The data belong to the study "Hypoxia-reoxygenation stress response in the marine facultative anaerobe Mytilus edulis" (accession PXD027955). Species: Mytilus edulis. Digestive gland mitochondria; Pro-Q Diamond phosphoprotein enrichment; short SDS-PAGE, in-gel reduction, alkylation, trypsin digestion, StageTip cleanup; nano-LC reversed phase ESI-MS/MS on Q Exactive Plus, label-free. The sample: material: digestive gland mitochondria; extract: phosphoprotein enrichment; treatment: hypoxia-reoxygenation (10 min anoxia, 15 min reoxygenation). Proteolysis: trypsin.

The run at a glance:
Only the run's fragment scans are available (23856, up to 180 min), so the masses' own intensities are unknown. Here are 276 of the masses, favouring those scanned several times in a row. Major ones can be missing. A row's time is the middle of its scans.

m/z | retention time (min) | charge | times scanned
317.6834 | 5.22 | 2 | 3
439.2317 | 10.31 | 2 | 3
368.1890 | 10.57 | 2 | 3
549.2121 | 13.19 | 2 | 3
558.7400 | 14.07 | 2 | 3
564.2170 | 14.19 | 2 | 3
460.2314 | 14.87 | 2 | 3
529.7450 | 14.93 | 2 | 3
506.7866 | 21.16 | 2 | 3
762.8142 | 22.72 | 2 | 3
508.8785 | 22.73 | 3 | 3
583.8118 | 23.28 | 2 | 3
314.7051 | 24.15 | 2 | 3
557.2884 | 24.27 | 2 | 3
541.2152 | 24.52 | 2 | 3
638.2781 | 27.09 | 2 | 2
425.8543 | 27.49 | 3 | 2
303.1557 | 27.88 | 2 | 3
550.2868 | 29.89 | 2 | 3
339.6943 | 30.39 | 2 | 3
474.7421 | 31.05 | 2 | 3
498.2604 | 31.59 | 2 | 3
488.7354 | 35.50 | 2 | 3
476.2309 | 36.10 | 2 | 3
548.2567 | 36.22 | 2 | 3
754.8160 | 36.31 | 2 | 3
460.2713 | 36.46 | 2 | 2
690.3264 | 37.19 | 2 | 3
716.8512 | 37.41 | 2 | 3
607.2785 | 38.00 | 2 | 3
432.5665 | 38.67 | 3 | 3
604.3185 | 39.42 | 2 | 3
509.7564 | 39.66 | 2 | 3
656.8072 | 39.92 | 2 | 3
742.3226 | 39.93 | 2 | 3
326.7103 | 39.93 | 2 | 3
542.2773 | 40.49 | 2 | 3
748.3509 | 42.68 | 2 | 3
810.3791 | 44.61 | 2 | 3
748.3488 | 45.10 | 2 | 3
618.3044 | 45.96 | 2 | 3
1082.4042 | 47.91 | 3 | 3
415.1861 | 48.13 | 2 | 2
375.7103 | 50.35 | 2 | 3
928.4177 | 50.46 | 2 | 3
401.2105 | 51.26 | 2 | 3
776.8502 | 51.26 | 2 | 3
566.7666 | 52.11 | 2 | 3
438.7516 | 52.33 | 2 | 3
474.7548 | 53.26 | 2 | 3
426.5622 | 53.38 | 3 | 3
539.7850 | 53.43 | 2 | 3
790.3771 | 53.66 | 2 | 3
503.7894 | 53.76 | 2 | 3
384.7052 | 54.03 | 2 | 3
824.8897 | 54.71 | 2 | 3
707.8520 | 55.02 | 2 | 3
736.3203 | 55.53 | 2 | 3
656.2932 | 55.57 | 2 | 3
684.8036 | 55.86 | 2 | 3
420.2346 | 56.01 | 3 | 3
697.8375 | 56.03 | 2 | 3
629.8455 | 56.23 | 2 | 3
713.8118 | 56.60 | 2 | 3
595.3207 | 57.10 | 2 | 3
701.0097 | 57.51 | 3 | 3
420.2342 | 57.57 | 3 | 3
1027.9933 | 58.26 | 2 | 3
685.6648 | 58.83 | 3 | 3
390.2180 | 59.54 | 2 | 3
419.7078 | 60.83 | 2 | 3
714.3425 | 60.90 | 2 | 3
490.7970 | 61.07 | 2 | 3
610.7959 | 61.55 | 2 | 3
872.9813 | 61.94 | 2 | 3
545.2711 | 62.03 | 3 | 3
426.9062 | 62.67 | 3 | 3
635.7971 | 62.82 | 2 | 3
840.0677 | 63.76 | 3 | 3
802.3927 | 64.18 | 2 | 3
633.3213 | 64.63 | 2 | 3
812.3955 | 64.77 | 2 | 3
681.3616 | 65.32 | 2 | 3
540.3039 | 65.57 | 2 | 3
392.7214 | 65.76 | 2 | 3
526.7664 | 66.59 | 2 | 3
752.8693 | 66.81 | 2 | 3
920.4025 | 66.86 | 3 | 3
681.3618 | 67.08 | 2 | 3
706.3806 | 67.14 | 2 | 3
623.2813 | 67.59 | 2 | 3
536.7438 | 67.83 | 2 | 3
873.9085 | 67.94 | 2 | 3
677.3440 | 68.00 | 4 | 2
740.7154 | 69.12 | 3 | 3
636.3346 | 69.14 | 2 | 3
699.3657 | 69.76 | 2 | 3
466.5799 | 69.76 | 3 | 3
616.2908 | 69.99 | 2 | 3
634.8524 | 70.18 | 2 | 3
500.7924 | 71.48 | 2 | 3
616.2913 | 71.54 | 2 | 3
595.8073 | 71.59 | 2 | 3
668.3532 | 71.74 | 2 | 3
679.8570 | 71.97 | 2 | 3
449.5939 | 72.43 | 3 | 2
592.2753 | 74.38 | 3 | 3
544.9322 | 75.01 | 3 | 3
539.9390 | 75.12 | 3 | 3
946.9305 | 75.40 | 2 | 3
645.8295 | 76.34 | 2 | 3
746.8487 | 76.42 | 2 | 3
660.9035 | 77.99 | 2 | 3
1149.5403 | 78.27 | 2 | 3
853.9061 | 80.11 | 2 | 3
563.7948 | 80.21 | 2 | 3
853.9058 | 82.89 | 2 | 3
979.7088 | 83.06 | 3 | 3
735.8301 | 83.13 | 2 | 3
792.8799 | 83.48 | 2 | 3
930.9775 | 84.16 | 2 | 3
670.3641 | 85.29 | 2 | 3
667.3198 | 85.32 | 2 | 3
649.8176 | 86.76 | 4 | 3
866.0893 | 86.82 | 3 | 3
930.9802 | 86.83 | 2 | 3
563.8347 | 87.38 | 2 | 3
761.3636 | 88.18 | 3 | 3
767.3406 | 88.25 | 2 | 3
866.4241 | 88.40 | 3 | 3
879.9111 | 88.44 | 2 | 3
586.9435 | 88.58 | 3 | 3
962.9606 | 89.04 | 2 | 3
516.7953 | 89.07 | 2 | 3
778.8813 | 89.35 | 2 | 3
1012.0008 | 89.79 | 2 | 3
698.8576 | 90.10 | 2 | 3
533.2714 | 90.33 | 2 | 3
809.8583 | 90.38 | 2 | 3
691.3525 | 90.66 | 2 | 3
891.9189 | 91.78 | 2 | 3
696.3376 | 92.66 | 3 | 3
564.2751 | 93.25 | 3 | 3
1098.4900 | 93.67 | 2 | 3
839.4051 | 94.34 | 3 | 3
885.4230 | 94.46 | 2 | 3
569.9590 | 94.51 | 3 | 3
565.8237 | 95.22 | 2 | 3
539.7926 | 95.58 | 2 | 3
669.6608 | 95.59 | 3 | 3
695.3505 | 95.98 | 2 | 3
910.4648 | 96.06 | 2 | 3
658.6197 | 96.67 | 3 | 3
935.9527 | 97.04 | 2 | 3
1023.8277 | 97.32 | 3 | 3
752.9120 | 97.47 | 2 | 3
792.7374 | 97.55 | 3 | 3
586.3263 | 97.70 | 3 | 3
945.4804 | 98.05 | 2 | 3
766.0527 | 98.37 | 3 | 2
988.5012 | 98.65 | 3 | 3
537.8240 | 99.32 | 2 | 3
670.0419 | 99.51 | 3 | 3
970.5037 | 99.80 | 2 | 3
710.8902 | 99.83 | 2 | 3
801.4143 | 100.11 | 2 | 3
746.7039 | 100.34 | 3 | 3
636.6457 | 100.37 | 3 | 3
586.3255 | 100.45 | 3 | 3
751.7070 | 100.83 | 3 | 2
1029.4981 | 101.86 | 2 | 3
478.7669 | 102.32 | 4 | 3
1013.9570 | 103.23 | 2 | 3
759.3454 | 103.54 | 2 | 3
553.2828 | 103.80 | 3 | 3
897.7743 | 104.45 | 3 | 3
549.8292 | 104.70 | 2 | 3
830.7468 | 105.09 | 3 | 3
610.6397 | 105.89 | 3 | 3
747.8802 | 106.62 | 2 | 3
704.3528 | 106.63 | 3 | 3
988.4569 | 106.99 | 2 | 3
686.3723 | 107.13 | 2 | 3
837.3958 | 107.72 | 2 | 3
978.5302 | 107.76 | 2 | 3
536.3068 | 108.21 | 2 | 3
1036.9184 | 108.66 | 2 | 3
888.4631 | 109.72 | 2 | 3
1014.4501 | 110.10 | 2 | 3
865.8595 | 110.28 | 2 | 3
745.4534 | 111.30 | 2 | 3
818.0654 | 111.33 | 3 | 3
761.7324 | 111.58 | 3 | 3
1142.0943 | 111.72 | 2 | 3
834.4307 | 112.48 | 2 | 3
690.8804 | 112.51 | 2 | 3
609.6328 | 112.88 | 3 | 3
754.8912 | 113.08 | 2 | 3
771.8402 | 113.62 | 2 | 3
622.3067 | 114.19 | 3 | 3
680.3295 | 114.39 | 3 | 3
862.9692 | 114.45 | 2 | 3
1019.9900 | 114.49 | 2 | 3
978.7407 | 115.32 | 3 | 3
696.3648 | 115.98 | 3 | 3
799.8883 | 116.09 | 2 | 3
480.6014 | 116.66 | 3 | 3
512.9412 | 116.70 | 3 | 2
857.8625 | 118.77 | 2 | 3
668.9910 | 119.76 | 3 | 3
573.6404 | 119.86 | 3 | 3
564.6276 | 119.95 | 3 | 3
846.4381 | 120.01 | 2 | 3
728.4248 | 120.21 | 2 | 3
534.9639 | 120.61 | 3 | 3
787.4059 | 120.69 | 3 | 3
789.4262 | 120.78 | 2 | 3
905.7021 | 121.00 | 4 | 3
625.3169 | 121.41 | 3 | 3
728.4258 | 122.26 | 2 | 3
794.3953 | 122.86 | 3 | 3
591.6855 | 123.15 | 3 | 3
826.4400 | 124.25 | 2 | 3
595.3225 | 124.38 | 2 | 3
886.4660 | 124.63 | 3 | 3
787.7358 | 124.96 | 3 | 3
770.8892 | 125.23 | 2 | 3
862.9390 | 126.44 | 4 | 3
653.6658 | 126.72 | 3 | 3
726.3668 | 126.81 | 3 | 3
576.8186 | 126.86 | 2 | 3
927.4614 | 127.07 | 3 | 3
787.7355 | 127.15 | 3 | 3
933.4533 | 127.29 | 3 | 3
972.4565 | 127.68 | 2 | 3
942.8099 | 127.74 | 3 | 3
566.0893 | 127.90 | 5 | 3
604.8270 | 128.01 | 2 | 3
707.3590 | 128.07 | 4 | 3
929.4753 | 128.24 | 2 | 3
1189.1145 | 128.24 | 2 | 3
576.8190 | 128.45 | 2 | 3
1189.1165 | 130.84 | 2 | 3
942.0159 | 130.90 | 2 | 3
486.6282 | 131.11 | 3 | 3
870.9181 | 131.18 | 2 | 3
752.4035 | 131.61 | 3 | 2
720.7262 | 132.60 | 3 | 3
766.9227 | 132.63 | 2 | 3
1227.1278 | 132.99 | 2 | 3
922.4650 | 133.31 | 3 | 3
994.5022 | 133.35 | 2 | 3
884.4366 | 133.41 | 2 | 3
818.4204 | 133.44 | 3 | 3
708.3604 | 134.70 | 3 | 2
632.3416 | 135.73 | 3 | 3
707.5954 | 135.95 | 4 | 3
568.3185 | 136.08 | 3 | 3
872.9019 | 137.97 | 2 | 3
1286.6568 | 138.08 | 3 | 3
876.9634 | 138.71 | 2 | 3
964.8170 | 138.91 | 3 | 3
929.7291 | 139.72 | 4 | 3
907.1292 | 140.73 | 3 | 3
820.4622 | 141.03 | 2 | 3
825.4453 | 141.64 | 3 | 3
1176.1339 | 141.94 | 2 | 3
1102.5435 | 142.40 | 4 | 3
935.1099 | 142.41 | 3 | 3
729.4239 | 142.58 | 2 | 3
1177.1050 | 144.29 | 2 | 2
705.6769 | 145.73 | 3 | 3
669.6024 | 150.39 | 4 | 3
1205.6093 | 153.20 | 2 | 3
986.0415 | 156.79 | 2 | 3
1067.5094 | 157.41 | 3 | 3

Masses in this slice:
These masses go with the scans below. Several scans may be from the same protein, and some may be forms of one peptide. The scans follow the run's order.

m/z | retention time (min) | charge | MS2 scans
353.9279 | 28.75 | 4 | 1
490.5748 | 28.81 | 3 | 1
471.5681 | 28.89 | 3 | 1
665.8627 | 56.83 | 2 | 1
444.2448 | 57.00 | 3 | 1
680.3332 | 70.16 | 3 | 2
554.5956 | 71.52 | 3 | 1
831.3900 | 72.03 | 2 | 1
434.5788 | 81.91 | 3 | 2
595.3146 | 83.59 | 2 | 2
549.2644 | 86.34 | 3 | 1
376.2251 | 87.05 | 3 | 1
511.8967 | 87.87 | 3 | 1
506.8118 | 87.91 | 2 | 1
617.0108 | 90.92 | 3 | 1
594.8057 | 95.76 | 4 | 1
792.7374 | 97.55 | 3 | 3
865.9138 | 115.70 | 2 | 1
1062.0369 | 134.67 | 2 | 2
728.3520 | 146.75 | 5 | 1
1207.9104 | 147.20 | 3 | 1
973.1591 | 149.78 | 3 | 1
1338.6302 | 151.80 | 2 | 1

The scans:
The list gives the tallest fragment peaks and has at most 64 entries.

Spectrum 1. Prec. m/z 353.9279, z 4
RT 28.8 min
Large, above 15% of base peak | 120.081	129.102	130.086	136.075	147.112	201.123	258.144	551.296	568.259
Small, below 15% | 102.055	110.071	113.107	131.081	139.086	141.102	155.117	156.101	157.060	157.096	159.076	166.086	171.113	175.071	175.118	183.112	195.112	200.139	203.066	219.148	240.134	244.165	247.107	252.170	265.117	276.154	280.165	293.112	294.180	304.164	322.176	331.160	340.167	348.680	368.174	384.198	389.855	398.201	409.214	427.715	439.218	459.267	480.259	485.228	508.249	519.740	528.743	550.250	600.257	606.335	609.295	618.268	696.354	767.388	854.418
Possible identities:
#1 DLKSDSAKEYEK (confident, 99%)
Source protein: Protein disulfide-isomerase (MEDL_49254, A0A8S3TYR7)
Marked peaks:
E immonium 102.055
y1-H2O 129.102
y1-NH3 130.086
Y immonium 136.075
y1 147.112
a2 201.123
y2-H2O 258.144
y2 276.154
int. KSD 331.160
y5-NH3++ 340.167
y5++ 348.680
y6++ 384.198
y7++ 427.715
y3 439.218
y8++ 485.228
y9-H2O++ 519.740
y9++ 528.743
y4-H2O 550.250
y4 568.259
y5 696.354
y6 767.388
y7 854.418

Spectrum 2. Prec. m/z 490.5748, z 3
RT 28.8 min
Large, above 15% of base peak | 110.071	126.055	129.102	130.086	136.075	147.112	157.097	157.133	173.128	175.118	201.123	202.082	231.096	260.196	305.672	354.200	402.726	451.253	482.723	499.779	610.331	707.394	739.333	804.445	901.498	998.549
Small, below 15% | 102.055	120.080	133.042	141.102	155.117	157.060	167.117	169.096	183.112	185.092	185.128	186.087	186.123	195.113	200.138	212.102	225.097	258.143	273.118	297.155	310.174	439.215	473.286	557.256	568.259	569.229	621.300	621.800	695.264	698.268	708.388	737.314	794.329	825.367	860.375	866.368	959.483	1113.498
Possible identities:
#1 DLKSDSAK[+57.0215]EYEK (doubtful, 35%)
Source protein: Protein disulfide-isomerase (MEDL_49254, A0A8S3TYR7), if the peptide is right
Marked peaks:
E immonium 102.055
y1-H2O 129.102
y1-NH3 130.086
Y immonium 136.075
y1 147.112
a2 201.123
y2-H2O 258.143
y3 439.215
y9++ 557.256
y4 568.259
y10++ 621.300
y10++ isotope 621.800
y9 1113.498

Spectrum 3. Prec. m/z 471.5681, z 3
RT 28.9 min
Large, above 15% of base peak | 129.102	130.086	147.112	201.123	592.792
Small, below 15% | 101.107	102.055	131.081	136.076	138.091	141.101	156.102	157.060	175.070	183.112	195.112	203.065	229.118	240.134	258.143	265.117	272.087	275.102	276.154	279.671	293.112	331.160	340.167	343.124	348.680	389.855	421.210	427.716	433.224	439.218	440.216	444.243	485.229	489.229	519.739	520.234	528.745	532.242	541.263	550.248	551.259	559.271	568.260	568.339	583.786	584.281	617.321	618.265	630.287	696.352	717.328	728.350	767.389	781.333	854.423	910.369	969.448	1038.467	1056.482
Same neutral mass as scan 1, in a different charge state and at about the same time. Recurring here: scan 1's y4, y5, y5++, y6, y7, y7++, y8++ and y9++.
Possible identities:
#1 DLKSDSAKEYEK (confident, 99%)
Source protein: Protein disulfide-isomerase (MEDL_49254, A0A8S3TYR7)
Marked peaks:
K immonium 101.107
E immonium 102.055
y1-H2O 129.102
y1-NH3 130.086
Y immonium 136.076
y1 147.112
int. SD-CO 175.070
a2 201.123
int. SD 203.065
b2 229.118
y2-H2O 258.143
int. EY-CO 265.117
int. EY-H2O 275.102
y2 276.154
int. EY 293.112
int. KSD 331.160
y5-NH3++ 340.167
y5++ 348.680
y3-H2O 421.210
y7++ 427.716
y11+++ 433.224
y3 439.218
b4 444.243
y8++ 485.229
y9-H2O++ 519.739
y9-NH3++ 520.234
y9++ 528.745
b5-H2O 541.263
y4-H2O 550.248
b5 559.271
y4 568.260
y10-H2O++ 583.786
y10-NH3++ 584.281
y10++ 592.792
y5 696.352
y6 767.389
y7 854.423
y8 969.448
y9-H2O 1038.467
y9 1056.482

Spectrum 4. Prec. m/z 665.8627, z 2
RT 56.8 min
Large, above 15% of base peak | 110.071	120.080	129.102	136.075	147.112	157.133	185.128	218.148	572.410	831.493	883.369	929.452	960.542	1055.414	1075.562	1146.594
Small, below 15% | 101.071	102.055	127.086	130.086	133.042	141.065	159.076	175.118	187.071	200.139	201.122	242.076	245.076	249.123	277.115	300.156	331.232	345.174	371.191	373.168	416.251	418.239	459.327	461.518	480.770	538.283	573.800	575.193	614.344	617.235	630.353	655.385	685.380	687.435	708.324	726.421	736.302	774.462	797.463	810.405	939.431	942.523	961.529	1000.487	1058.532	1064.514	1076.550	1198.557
Possible identities:
#1 ALADEGSDIKLAK (confident, 99%)
Source protein: Protein disulfide-isomerase (MEDL_49254, A0A8S3TYR7)
Marked peaks:
E immonium 102.055
y1-H2O 129.102
y1-NH3 130.086
y1 147.112
a2 157.133
int. AD-CO 159.076
b2 185.128
int. AD 187.071
y2-H2O 200.139
y2-NH3 201.122
y2 218.148
int. DE 245.076
int. LAD 300.156
y3 331.232
b4 371.191
int. GSDI 373.168
y8++ 416.251
y4 459.327
y9++ 480.770
y10++ 538.283
y5 572.410
y11++ 573.800
y6 687.435
y7 774.462
y8 831.493
y9-H2O 942.523
y9 960.542
b10 1000.487
y10-NH3 1058.532
y10 1075.562
y11 1146.594

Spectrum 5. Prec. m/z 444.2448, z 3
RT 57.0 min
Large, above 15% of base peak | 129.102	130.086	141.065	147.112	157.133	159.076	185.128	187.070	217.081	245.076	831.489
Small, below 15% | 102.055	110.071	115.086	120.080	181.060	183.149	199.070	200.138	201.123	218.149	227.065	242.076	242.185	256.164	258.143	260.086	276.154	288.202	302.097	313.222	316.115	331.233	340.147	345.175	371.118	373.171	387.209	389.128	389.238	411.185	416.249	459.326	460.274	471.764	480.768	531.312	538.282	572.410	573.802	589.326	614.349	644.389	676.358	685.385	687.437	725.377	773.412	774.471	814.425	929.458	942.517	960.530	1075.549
The same neutral mass as scan 4, at another charge and at about the same time. Recurring here: scan 4's y7, y8, y8++, y9, y9++, y10, y10++ and y11++.
Possible identities:
#1 ALADEGSDIKLAK (confident, 99%)
Source protein: Protein disulfide-isomerase (MEDL_49254, A0A8S3TYR7)
Marked peaks:
E immonium 102.055
y1-H2O 129.102
y1-NH3 130.086
y1 147.112
a2 157.133
int. AD-CO 159.076
b2 185.128
int. AD 187.070
y2-H2O 200.138
y2-NH3 201.123
int. DE-CO 217.081
y2 218.149
int. DE-H2O 227.065
int. GSD-H2O 242.076
int. IK 242.185
int. DE 245.076
b3 256.164
int. GSD 260.086
int. DEG 302.097
y3-H2O 313.222
int. ADE 316.115
y3 331.233
int. GSDI 373.171
int. DEGS 389.128
y8++ 416.249
y4 459.326
y9-H2O++ 471.764
y9++ 480.768
y10++ 538.282
y5 572.410
y11++ 573.802
y6 687.437
y7 774.471
y8 831.489
y9-H2O 942.517
y9 960.530
y10 1075.549

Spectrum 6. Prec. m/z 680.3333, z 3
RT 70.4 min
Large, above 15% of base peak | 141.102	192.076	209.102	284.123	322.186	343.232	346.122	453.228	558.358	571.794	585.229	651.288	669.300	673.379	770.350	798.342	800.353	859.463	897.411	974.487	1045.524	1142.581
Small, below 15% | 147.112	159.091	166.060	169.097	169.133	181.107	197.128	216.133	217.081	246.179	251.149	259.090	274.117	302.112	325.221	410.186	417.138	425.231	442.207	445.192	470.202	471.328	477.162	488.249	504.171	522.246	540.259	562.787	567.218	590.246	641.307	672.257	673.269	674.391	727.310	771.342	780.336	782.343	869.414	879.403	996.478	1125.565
Possible identities:
#1 AHLMSEEVPADWDSKPVK (confident, 99%)
Source protein: Protein disulfide-isomerase (MEDL_49254, A0A8S3TYR7)
Marked peaks:
int. PA-CO 141.102
y1 147.112
W immonium 159.091
int. PA 169.097
int. VP-CO 169.133
a2 181.107
int. VP 197.128
b2 209.102
int. SK 216.133
int. SE 217.081
y2 246.179
int. HL 251.149
int. EE 259.090
int. DW-CO 274.117
int. PAD 284.123
int. DW 302.112
b3 322.186
y3-H2O 325.221
y3 343.232
int. SEE 346.122
int. DWD 417.138
a4 425.231
int. SEEV 445.192
b4 453.228
int. PADW 470.202
y4 471.328
int. MSEE 477.162
int. DWDS 504.171
b5-H2O 522.246
b5 540.259
y5 558.358
y10-H2O++ 562.787
y10++ 571.794
int. PADWD 585.229
a6 641.307
b6-H2O 651.288
b6 669.300
int. PADWDS 672.257
y6 673.379
a7 770.350
b7-H2O 780.336
b7 798.342
y7 859.463
a8 869.414
b8-H2O 879.403
b8 897.411
y8 974.487
y9 1045.524
y10 1142.581

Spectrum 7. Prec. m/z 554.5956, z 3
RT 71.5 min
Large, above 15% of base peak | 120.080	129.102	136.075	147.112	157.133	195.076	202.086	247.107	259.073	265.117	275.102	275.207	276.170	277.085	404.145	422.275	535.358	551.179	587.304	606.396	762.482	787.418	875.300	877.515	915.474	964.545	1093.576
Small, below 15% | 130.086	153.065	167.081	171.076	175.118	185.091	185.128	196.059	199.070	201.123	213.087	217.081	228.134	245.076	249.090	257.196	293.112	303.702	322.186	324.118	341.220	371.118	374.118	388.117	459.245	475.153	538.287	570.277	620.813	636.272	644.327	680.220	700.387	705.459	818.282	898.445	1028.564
Possible identities:
#1 EYEM[+15.9949]ESDGVALFKK (confident, 99%)
Source protein: Protein disulfide-isomerase (MEDL_49254, A0A8S3TYR7)
Marked peaks:
F immonium 120.080
y1-H2O 129.102
y1-NH3 130.086
Y immonium 136.075
y1 147.112
int. AL-CO 157.133
int. AL 185.128
int. ES-H2O 199.070
int. ES 217.081
int. GVA 228.134
int. EM[+15.9949]-CO 249.090
y2-H2O 257.196
int. EM[+15.9949]-H2O 259.073
a2 265.117
b2-H2O 275.102
y2 275.207
int. FK 276.170
int. EM[+15.9949] 277.085
b2 293.112
y5++ 303.702
int. GVAL 341.220
b3-H2O 404.145
y3 422.275
y4 535.358
y10-H2O++ 538.287
b4-H2O 551.179
y5 606.396
y11++ 620.813
b5-H2O 680.220
y6 705.459
y7 762.482
y8 877.515
y9 964.545
y10 1093.576

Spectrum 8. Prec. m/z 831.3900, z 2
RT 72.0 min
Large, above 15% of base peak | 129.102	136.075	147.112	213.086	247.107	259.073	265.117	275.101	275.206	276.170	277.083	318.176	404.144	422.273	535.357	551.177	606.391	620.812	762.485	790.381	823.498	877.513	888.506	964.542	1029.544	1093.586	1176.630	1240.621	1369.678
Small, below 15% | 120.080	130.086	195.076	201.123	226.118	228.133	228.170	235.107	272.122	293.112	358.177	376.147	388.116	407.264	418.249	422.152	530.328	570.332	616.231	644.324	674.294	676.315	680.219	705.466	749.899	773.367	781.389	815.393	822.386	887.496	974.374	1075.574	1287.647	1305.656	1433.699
Same neutral mass as scan 7, at another charge. Shared peaks include scan 7's y4, y5, y6, y7, y8, y9, y10 and y11++.
Possible identities:
#1 EYEM[+15.9949]ESDGVALFKK (confident, 99%)
Source protein: Protein disulfide-isomerase (MEDL_49254, A0A8S3TYR7)
Marked peaks:
F immonium 120.080
y1-H2O 129.102
y1-NH3 130.086
Y immonium 136.075
y1 147.112
int. GVA 228.133
int. EM[+15.9949]-H2O 259.073
a2 265.117
int. DGV 272.122
b2-H2O 275.101
y2 275.206
int. FK 276.170
int. EM[+15.9949] 277.083
b2 293.112
b3-H2O 404.144
b3 422.152
y3 422.273
y4 535.357
b4-H2O 551.177
y5 606.391
y11++ 620.812
b5-H2O 680.219
y6 705.466
y7 762.485
precursor-H2O++ 822.386
y8 877.513
y9 964.542
y10-H2O 1075.574
y10 1093.586
y11 1240.621
y12-CH4SO 1305.656
y12 1369.678
Apparently also in the isolation window: VKDTDDVPM[+15.9949]ILVGNK/2 at m/z 830.43, with b2 228.170, y3 318.176, y5 530.328, b6 674.294, b7 773.367, y8 887.496

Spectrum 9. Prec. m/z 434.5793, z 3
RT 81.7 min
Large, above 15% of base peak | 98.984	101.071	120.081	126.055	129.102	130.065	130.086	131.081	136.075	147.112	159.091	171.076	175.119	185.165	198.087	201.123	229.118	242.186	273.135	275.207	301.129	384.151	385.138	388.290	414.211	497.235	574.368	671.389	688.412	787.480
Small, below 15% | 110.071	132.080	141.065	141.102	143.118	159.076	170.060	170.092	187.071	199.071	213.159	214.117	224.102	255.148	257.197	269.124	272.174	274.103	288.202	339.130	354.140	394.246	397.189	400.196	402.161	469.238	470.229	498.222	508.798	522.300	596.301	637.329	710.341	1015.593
Possible identities:
#1 QSADIVNWLKK (confident, 99%)
Source protein: Protein disulfide-isomerase (MEDL_49254, A0A8S3TYR7)
Marked peaks:
a1 101.071
y1-H2O 129.102
y1-NH3 130.086
int. SA-CO 131.081
int. SA-H2O 141.065
y1 147.112
int. SA 159.076
W immonium 159.091
int. IV-CO 185.165
int. AD 187.071
b2-H2O 198.087
b2-NH3 199.071
int. DI-CO 201.123
int. IV 213.159
int. VN 214.117
int. DI 229.118
int. LK 242.186
y2-H2O 257.197
b3-H2O 269.124
int. NW-CO 273.135
int. SAD 274.103
y2 275.207
int. NW 301.129
b4-H2O 384.151
b4-NH3 385.138
y3 388.290
y6++ 394.246
int. VNW 400.196
b4 402.161
int. NWL 414.211
b5-H2O 497.235
b5-NH3 498.222
y4 574.368
b6-H2O 596.301
y5-NH3 671.389
y5 688.412
b7-H2O 710.341
y6 787.480
y8 1015.593

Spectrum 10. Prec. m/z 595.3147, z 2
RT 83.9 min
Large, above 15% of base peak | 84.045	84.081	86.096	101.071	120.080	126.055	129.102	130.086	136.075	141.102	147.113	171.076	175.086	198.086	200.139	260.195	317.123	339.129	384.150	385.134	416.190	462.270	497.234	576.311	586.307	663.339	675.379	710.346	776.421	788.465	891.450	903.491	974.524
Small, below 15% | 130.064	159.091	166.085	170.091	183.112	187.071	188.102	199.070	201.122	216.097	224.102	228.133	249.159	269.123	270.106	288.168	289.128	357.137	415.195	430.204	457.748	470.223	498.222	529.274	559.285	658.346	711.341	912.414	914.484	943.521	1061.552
Compared with scan 9, this peptide measures about 112.10 Da lighter. Recurring here: scan 9's y1. Shifted by that mass: scan 9's y4 to 462.270 (y3 here), y5 to 576.311 (y4 here), y6 to 675.379 (y5 here), y8 to 903.491 (y7 here).
Possible identities:
#1 QSADIVNW[+15.9949]LK (fairly confident, 90%)
Source protein: Protein disulfide-isomerase (MEDL_49254, A0A8S3TYR7)
Marked peaks:
Q-NH3 immonium 84.045
K-NH3 immonium 84.081
L/I immonium 86.096
a1 101.071
y1-H2O 129.102
y1-NH3 130.086
y1 147.113
W immonium 159.091
int. AD 187.071
a2 188.102
b2-H2O 198.086
b2-NH3 199.070
b2 216.097
y2 260.195
b3-H2O 269.123
b3-NH3 270.106
int. NW[+15.9949]-CO 289.128
int. NW[+15.9949] 317.123
b4-H2O 384.150
b4-NH3 385.134
int. VNW[+15.9949] 416.190
int. NW[+15.9949]L 430.204
y3 462.270
b5-H2O 497.234
b5-NH3 498.222
int. IVNW[+15.9949] 529.274
y4-NH3 559.285
y4 576.311
precursor-H2O++ 586.307
y5-NH3 658.346
y5 675.379
b7-H2O 710.346
y6 788.465
y7 903.491
b8-H2O 912.414
y8 974.524
y9 1061.552

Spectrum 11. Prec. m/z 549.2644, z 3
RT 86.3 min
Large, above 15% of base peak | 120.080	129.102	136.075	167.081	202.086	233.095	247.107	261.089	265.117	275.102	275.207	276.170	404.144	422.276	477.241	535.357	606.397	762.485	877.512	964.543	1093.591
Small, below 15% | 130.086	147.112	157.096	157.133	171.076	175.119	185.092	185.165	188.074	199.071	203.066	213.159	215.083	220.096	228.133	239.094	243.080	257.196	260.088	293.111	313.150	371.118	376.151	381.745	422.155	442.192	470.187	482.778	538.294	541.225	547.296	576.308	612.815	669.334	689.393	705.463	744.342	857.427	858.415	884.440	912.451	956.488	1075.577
Compared with scan 7, this peptide measures about 15.99 Da lighter. Shared peaks include scan 7's y3, y4, y5, y6, y7, y8, y9 and y10. Shifted by that mass, divided by the ion's charge: scan 7's y11++ to 612.815.
Possible identities:
#1 EYEMESDGVALFKK (confident, 99%)
Source protein: Protein disulfide-isomerase (MEDL_49254, A0A8S3TYR7)
Marked peaks:
F immonium 120.080
y1-H2O 129.102
y1-NH3 130.086
Y immonium 136.075
y1 147.112
int. GV 157.096
int. SD 203.066
int. GVA 228.133
int. EM-CO 233.095
int. EM-H2O 243.080
y2-H2O 257.196
int. SDG 260.088
int. EM 261.089
a2 265.117
b2-H2O 275.102
y2 275.207
int. FK 276.170
b2 293.111
y7++ 381.745
b3-H2O 404.144
b3 422.155
y3 422.276
y9++ 482.778
y4 535.357
y10-H2O++ 538.294
y10++ 547.296
y5 606.397
y11++ 612.815
y6 705.463
y7 762.485
y8 877.512
y9 964.543
y10-H2O 1075.577
y10 1093.591

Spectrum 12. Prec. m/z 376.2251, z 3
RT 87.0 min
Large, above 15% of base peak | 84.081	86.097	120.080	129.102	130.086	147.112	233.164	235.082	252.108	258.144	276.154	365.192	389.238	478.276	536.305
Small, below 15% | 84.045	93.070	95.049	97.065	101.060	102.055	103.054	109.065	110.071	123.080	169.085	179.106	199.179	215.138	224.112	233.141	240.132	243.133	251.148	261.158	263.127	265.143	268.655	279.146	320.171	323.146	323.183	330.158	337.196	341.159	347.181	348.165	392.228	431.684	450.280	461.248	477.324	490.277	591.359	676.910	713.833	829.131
Possible identities:
#1 NHILLFLEK (confident, 99%)
Source protein: Protein disulfide-isomerase (MEDL_49254, A0A8S3TYR7)
Marked peaks:
E-H2O immonium 84.045
K-NH3 immonium 84.081
L/I immonium 86.097
E immonium 102.055
H immonium 110.071
F immonium 120.080
y1-H2O 129.102
y1-NH3 130.086
y1 147.112
int. LE-CO 215.138
a2 224.112
int. LF-CO 233.164
b2-NH3 235.082
int. LE 243.133
int. HI 251.148
b2 252.108
y2-H2O 258.144
int. LF 261.158
y4++ 268.655
y2 276.154
a3 337.196
b3-H2O 347.181
b3-NH3 348.165
b3 365.192
y3 389.238
a4 450.280
b4-NH3 461.248
b4 478.276
y4 536.305
b5 591.359

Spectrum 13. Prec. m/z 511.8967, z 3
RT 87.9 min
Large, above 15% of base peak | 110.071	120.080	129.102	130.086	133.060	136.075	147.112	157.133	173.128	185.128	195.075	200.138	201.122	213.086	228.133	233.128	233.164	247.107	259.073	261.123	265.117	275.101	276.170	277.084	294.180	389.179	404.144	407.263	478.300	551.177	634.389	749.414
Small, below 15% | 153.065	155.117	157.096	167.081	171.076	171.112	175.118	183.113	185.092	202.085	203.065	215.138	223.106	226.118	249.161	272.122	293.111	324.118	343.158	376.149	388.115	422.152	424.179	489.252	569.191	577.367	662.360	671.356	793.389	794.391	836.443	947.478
Against scan 7, the neutral mass is about 128.10 Da lighter. Shared peaks include scan 7's b2 and y1. Moved by the same mass: scan 7's y3 to 294.180 (y2 here), y4 to 407.263 (y3 here), y5 to 478.300 (y4 here), y6 to 577.367 (y5 here), y7 to 634.389 (y6 here).
Possible identities:
#1 EYEM[+15.9949]ESDGVALFK (confident, 99%)
Source protein: Protein disulfide-isomerase (MEDL_49254, A0A8S3TYR7)
Marked peaks:
F immonium 120.080
y1-H2O 129.102
y1-NH3 130.086
Y immonium 136.075
y1 147.112
int. GV 157.096
int. AL-CO 157.133
int. VA 171.112
int. AL 185.128
int. SD 203.065
int. GVA 228.133
int. EM[+15.9949]-H2O 259.073
a2 265.117
int. DGV 272.122
b2-H2O 275.101
y2-H2O 276.170
int. EM[+15.9949] 277.084
b2 293.111
y2 294.180
int. DGVA 343.158
b3-H2O 404.144
y3 407.263
b3 422.152
y4 478.300
b4-H2O 551.177
b4 569.191
y5 577.367
y6 634.389
y7 749.414
y8 836.443
y9-H2O 947.478

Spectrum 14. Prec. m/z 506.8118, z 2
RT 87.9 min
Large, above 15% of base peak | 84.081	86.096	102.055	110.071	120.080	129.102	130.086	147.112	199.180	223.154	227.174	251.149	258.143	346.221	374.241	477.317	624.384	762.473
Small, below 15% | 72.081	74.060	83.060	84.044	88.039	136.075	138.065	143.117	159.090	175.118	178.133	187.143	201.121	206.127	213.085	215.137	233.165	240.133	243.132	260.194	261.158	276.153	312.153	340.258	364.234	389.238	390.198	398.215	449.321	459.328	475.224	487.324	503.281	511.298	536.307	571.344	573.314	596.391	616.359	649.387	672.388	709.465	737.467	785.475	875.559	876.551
Relative to scan 12, this peptide measures about 114.04 Da lighter. Shared peaks include that scan's y1, y2, y3 and y4. Shifted by that mass: scan 12's b3 to 251.149 (b2 here), b4 to 364.234 (b3 here), b5 to 477.317 (b4 here).
Possible identities:
#1 HILLFLEK (confident, 99%)
Source protein: Protein disulfide-isomerase (MEDL_49254, A0A8S3TYR7)
Marked peaks:
E-H2O immonium 84.044
K-NH3 immonium 84.081
L/I immonium 86.096
E immonium 102.055
H immonium 110.071
F immonium 120.080
y1-H2O 129.102
y1-NH3 130.086
y1 147.112
int. IL-CO 199.180
int. LE-CO 215.137
a2 223.154
int. IL 227.174
int. LF-CO 233.165
int. LE 243.132
b2 251.149
y2-H2O 258.143
int. LF 261.158
y2 276.153
int. ILL 340.258
b3-H2O 346.221
b3 364.234
int. LLF 374.241
y3 389.238
int. FLE 390.198
a4 449.321
b4 477.317
int. ILLF 487.324
int. LFLE 503.281
y4 536.307
a5 596.391
b5 624.384
y5 649.387
b6 737.467
y6 762.473
y7 875.559

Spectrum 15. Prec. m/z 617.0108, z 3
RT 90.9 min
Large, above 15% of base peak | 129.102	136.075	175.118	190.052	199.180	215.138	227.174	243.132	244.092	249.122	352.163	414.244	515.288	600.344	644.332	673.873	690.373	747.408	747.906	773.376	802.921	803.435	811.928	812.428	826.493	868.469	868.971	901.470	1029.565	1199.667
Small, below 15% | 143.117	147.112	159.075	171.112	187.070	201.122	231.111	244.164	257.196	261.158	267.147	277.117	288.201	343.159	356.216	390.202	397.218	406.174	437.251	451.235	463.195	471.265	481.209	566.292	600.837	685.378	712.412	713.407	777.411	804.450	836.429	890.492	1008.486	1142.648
Possible identities:
#1 ILEFFGLKKEETPAAR (confident, 99%)
Source protein: Protein disulfide-isomerase (MEDL_49254, A0A8S3TYR7)
Marked peaks:
int. GL-CO 143.117
int. GL 171.112
y1 175.118
a2 199.180
int. LE-CO 215.138
b2 227.174
int. LE 243.132
int. EF-CO 249.122
int. KK 257.196
int. EF 277.117
int. FFG 352.163
b3 356.216
int. LEF 390.202
y4-NH3 397.218
y4 414.244
y8++ 451.235
int. EFFG 481.209
y5 515.288
y11++ 600.344
y6 644.332
y12++ 673.873
y13++ 747.408
y13++ isotope 747.906
y7 773.376
y14-H2O++ 802.921
y14++ 811.928
y14++ isotope 812.428
y15++ 868.469
y15++ isotope 868.971
y8 901.470
y9 1029.565
y10 1142.648
y11 1199.667

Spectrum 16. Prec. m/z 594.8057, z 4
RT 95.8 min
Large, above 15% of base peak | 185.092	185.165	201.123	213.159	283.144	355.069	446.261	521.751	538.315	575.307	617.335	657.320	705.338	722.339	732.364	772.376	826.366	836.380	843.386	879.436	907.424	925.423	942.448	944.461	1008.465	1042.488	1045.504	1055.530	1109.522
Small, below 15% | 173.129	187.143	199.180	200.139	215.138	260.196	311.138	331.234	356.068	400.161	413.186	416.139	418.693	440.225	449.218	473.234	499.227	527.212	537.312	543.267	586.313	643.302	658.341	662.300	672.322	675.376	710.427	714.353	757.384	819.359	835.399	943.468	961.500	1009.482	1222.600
Possible identities:
#1 ADIKDENGVLVLTTANM[+15.9949]EDALK (confident, 99%)
Source protein: Protein disulfide-isomerase (MEDL_49254, A0A8S3TYR7)
Marked peaks:
y2 260.196
y3 331.234
b8-H2O++ 413.186
int. DENG 416.139
y7++ 418.693
y4 446.261
b5 543.267
y5 575.307
y6-CH4SO 658.341
b6 672.322
y6 722.339
y7-NH3 819.359
b8-NH3 826.366
y7 836.380
b8 843.386
y8 907.424
b9-NH3 925.423
b9 942.448
y9-CH4SO 944.461
y9 1008.465
b10 1055.530
y10 1109.522
y11 1222.600

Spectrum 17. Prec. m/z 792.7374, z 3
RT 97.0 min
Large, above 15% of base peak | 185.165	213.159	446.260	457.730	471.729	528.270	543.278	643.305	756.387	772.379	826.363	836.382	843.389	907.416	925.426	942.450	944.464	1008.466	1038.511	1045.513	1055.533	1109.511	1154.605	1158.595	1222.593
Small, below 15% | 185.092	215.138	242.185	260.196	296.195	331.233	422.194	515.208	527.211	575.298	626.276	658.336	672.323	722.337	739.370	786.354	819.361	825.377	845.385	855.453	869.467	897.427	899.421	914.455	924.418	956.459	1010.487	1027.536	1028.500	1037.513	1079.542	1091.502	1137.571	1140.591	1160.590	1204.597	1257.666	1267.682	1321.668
Same neutral mass as scan 16, at another charge. Shared peaks include that scan's y4, y5, y6, y7, y8, y9, y10 and y11.
Possible identities:
#1 ADIKDENGVLVLTTANM[+15.9949]EDALK (confident, 99%)
Source protein: Protein disulfide-isomerase (MEDL_49254, A0A8S3TYR7)
Marked peaks:
int. VL-CO 185.165
int. VL 213.159
int. LT 215.138
y2-H2O 242.185
y2 260.196
y3 331.233
b8++ 422.194
y4 446.260
b9++ 471.729
b10++ 528.270
b5 543.278
y5 575.298
y6-CH4SO 658.336
b6 672.323
y6 722.337
y7-CH4SO 772.379
b7 786.354
y7-NH3 819.361
b8-H2O 825.377
b8-NH3 826.363
y7 836.382
b8 843.389
y8 907.416
a9 914.455
b9-NH3 925.426
b9 942.450
y9-CH4SO 944.464
y9 1008.466
a10 1027.536
b10-H2O 1037.513
b10-NH3 1038.511
y10-CH4SO 1045.513
b10 1055.533
y10-H2O 1091.502
y10 1109.511
b11-NH3 1137.571
b11 1154.605
y11-CH4SO 1158.595
y11-H2O 1204.597
y11 1222.593
y12-CH4SO 1257.666
b12 1267.682
y12 1321.668

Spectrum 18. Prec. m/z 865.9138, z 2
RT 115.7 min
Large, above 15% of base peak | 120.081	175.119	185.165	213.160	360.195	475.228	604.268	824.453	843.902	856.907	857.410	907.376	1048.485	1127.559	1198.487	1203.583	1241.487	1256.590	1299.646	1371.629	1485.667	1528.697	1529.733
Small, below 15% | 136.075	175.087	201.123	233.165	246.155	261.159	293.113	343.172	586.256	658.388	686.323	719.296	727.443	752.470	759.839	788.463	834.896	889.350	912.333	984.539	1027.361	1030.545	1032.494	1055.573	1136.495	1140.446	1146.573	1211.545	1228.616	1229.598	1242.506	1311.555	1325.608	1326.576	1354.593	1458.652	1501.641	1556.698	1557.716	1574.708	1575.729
Possible identities:
#1 VLFITLDTSDEDNAR + a sodium ion in place of a proton (+21.982 Da) (site open) (fairly confident, 90%)
Source protein: Protein disulfide-isomerase (MEDL_49254, A0A8S3TYR7)
Marked peaks:
F immonium 120.081
y1 175.119
a2 185.165
b2 213.160
int. LF-CO 233.165
y2 246.155
int. LF 261.159
y3-NH3 343.172
y3 360.195
y4 475.228
y5-H2O 586.256
y5 604.268
y6 719.296
y13++ 759.839
b7 824.453
precursor-H2O++ 856.907
precursor-H2O++ isotope 857.410
y8 907.376
y9-NH3 1027.361
b10 1127.559
y10-NH3 1140.446
y11-NH3 1241.487
b12 1371.629
b13 1485.667
y13-NH3 1501.641
b14 1556.698

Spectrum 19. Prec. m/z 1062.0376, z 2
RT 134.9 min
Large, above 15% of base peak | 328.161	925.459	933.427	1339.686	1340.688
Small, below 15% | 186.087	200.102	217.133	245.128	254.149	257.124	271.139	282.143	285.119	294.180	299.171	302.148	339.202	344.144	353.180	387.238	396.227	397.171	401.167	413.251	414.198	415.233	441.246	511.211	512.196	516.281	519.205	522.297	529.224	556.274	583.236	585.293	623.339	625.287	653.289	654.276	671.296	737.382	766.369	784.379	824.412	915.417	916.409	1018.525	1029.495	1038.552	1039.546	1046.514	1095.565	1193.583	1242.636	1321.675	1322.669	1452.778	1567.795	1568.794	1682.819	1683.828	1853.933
Possible identities:
#1 AAQGIDDIPFGITSNTDIFK (confident, 99%)
Source protein: Protein disulfide-isomerase (MEDL_49254, A0A8S3TYR7)
Marked peaks:
int. QG 186.087
int. AQ 200.102
int. PF-CO 217.133
int. PF 245.128
int. AQG 257.124
b3 271.139
y2 294.180
int. QGI 299.171
int. PFG 302.148
b4 328.161
int. IDD 344.144
int. GIDD 401.167
a5 413.251
int. QGID 414.198
int. IPFG 415.233
b5 441.246
int. PFGIT 516.281
y4 522.297
b6 556.274
y5 623.339
b7-H2O 653.289
b7-NH3 654.276
b7 671.296
y6 737.382
b8-H2O 766.369
b8 784.379
y7 824.412
y8 925.459
y9 1038.552
y10 1095.565
y11 1242.636
y12-H2O 1321.675
y12-NH3 1322.669
y12 1339.686
y12 isotope 1340.688
y13 1452.778
y14 1567.795
y14 isotope 1568.794
y15 1682.819
y15 isotope 1683.828

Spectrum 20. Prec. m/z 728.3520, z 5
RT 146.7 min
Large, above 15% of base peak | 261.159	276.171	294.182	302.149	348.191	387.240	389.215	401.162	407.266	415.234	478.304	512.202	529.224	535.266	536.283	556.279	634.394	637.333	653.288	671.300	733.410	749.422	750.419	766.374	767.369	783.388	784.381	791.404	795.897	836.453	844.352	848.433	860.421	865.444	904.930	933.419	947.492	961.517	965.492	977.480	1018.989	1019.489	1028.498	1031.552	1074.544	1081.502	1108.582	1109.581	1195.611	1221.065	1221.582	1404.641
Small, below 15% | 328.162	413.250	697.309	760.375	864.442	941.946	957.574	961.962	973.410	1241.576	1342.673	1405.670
Relative to scan 13, the neutral mass is about 2104.06 Da heavier. Shared peaks include that scan's y2, y3, y4, y6, y7 and y8.
Possible identities:
#1 AAQGIDDIPFGITSNTDIFKEYEM[+15.9949]ESDGVALFK (confident, 99%)
Source protein: Protein disulfide-isomerase (MEDL_49254, A0A8S3TYR7)
Marked peaks:
y2-H2O 276.171
y2 294.182
int. PFG 302.149
b4 328.162
y3 407.266
int. IPFG 415.234
y4 478.304
b6 556.279
y6 634.394
b7-H2O 653.288
b7 671.300
y7 749.422
b8-H2O 766.374
b8 784.381
y8 836.453
y15++ 904.930
y9-H2O 947.492
y9 965.492
y17++ 1018.989
y17++ isotope 1019.489
b10 1028.498
y11 1241.576
y12 1404.641
Apparently also in the isolation window: VDLGDVHFLHLTDGAEYYDITFVDR/4 at m/z 728.36, with y3 389.215, y4 536.283, y5 637.333, y6 750.419, y7 865.444

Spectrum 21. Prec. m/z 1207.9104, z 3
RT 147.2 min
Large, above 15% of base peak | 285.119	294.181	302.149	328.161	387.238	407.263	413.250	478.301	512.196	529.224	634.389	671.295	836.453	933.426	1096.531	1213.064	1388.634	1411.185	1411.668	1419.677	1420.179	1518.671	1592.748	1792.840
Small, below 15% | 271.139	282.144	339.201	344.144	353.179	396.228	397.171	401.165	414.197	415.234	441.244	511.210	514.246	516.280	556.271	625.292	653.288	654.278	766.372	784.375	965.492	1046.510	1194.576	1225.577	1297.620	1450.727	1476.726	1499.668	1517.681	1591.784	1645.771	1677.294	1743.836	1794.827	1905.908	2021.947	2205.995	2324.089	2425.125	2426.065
Compared with scan 20, the neutral mass is about 16.01 Da lighter. The peaks in common include scan 20's b7, b8, y2, y3, y4, y6, y8 and y9. Shifted by that mass: that scan's y11 to 1225.577, y12 to 1388.634.
Possible identities:
#1 AAQGIDDIPFGITSNTDIFKEYEMESDGVALFK (confident, 99%)
Source protein: Protein disulfide-isomerase (MEDL_49254, A0A8S3TYR7)
Marked peaks:
b3 271.139
y2 294.181
int. PFG 302.149
b4 328.161
int. IDD 344.144
int. GIDD 401.165
y3 407.263
a5 413.250
int. QGID 414.197
int. IPFG 415.234
b5 441.244
y4 478.301
int. PFGIT 516.280
b6 556.271
y6 634.389
b7-H2O 653.288
b7-NH3 654.278
b7 671.295
b8-H2O 766.372
b8 784.375
y8 836.453
y9 965.492
y10 1096.531
y11 1225.577
y23++ 1297.620
y12 1388.634
y25++ 1419.677
y25++ isotope 1420.179
y13-H2O 1499.668
y13 1517.681
y14 1645.771
y15 1792.840
y16 1905.908

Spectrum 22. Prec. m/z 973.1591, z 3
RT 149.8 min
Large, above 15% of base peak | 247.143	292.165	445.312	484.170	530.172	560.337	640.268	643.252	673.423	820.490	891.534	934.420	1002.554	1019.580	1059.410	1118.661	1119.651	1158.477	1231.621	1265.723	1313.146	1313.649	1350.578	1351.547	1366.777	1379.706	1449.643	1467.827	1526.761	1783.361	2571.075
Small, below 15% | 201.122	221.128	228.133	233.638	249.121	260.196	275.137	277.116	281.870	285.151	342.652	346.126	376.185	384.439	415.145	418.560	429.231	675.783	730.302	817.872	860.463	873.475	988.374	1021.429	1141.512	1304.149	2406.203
Possible identities:
#1 YKPDSDDLSEEAVTTFVQAFLDGKLK as its M+1 isotope (confident, 99%)
Source protein: Protein disulfide-isomerase (MEDL_49254, A0A8S3TYR7)
Marked peaks:
int. LS 201.122
int. TF-CO 221.128
int. VQ 228.133
int. FV 247.143
int. TF 249.121
y2 260.196
b2-NH3 275.137
b2 292.165
int. SEE 346.126
int. FLD 376.185
int. PDSD 415.145
y4 445.312
int. PDSDD 530.172
y5 560.337
b11++ 640.268
int. PDSDDL 643.252
y6 673.423
b12++ 675.783
b15-NH3++ 817.872
y7 820.490
y8 891.534
b8 934.420
y9-NH3 1002.554
y9 1019.580
b9 1021.429
y10 1118.661
y11 1265.723
y24-H2O++ 1304.149
y24++ 1313.146
y24++ isotope 1313.649
b12 1350.578
y12 1366.777
b13 1449.643
y13 1467.827

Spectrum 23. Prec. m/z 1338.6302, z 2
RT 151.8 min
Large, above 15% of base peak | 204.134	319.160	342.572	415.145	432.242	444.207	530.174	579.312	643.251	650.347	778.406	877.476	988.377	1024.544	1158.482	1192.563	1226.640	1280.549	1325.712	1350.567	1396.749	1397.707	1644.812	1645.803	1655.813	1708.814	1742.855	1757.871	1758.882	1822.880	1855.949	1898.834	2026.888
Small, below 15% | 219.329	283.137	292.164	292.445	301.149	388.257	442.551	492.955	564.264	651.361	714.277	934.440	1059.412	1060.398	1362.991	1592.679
Possible identities: unidentified

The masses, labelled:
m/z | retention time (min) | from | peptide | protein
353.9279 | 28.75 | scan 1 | DLKSDSAKEYEK | Protein disulfide-isomerase (A0A8S3TYR7)
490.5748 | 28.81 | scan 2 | DLKSDSAK[+57.0215]EYEK (only a guess) | Protein disulfide-isomerase (A0A8S3TYR7), if the peptide is right
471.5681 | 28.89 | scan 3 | DLKSDSAKEYEK | Protein disulfide-isomerase (A0A8S3TYR7)
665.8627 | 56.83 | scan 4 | ALADEGSDIKLAK | Protein disulfide-isomerase (A0A8S3TYR7)
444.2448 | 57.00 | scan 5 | ALADEGSDIKLAK | Protein disulfide-isomerase (A0A8S3TYR7)
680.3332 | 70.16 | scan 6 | AHLMSEEVPADWDSKPVK | Protein disulfide-isomerase (A0A8S3TYR7)
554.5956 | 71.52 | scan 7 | EYEM[+15.9949]ESDGVALFKK | Protein disulfide-isomerase (A0A8S3TYR7)
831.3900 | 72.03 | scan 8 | EYEM[+15.9949]ESDGVALFKK | Protein disulfide-isomerase (A0A8S3TYR7)
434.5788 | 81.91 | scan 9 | QSADIVNWLKK | Protein disulfide-isomerase (A0A8S3TYR7)
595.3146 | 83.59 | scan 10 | QSADIVNW[+15.9949]LK | Protein disulfide-isomerase (A0A8S3TYR7)
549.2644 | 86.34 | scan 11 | EYEMESDGVALFKK | Protein disulfide-isomerase (A0A8S3TYR7)
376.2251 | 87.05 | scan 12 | NHILLFLEK | Protein disulfide-isomerase (A0A8S3TYR7)
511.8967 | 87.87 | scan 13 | EYEM[+15.9949]ESDGVALFK | Protein disulfide-isomerase (A0A8S3TYR7)
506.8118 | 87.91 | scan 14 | HILLFLEK | Protein disulfide-isomerase (A0A8S3TYR7)
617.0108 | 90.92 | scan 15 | ILEFFGLKKEETPAAR | Protein disulfide-isomerase (A0A8S3TYR7)
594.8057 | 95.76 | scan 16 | ADIKDENGVLVLTTANM[+15.9949]EDALK | Protein disulfide-isomerase (A0A8S3TYR7)
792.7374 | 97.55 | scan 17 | ADIKDENGVLVLTTANM[+15.9949]EDALK | Protein disulfide-isomerase (A0A8S3TYR7)
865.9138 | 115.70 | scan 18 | VLFITLDTSDEDNAR with a sodium ion in place of a proton (+21.982 Da); the site is not settled | Protein disulfide-isomerase (A0A8S3TYR7)
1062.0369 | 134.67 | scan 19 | AAQGIDDIPFGITSNTDIFK | Protein disulfide-isomerase (A0A8S3TYR7)
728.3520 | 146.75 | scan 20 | AAQGIDDIPFGITSNTDIFKEYEM[+15.9949]ESDGVALFK | Protein disulfide-isomerase (A0A8S3TYR7)
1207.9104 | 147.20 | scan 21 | AAQGIDDIPFGITSNTDIFKEYEMESDGVALFK | Protein disulfide-isomerase (A0A8S3TYR7)
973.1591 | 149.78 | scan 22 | YKPDSDDLSEEAVTTFVQAFLDGKLK as its M+1 isotope | Protein disulfide-isomerase (A0A8S3TYR7)
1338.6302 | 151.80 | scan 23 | unknown | -

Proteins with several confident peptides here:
- Scans 1, 3, 4, 5, 6, 7, 8, 9, 10, 11, 12, 13, 14, 15, 16, 17, 18, 19, 20, 21 and 22: 15 peptides of Protein disulfide-isomerase (MEDL_49254, A0A8S3TYR7). These scans cover residues 17-38, 68-80, 117-127, 159-204, 251-259, 282-312 and 323-366 of its 497 residues. Scan 2 may belong here too.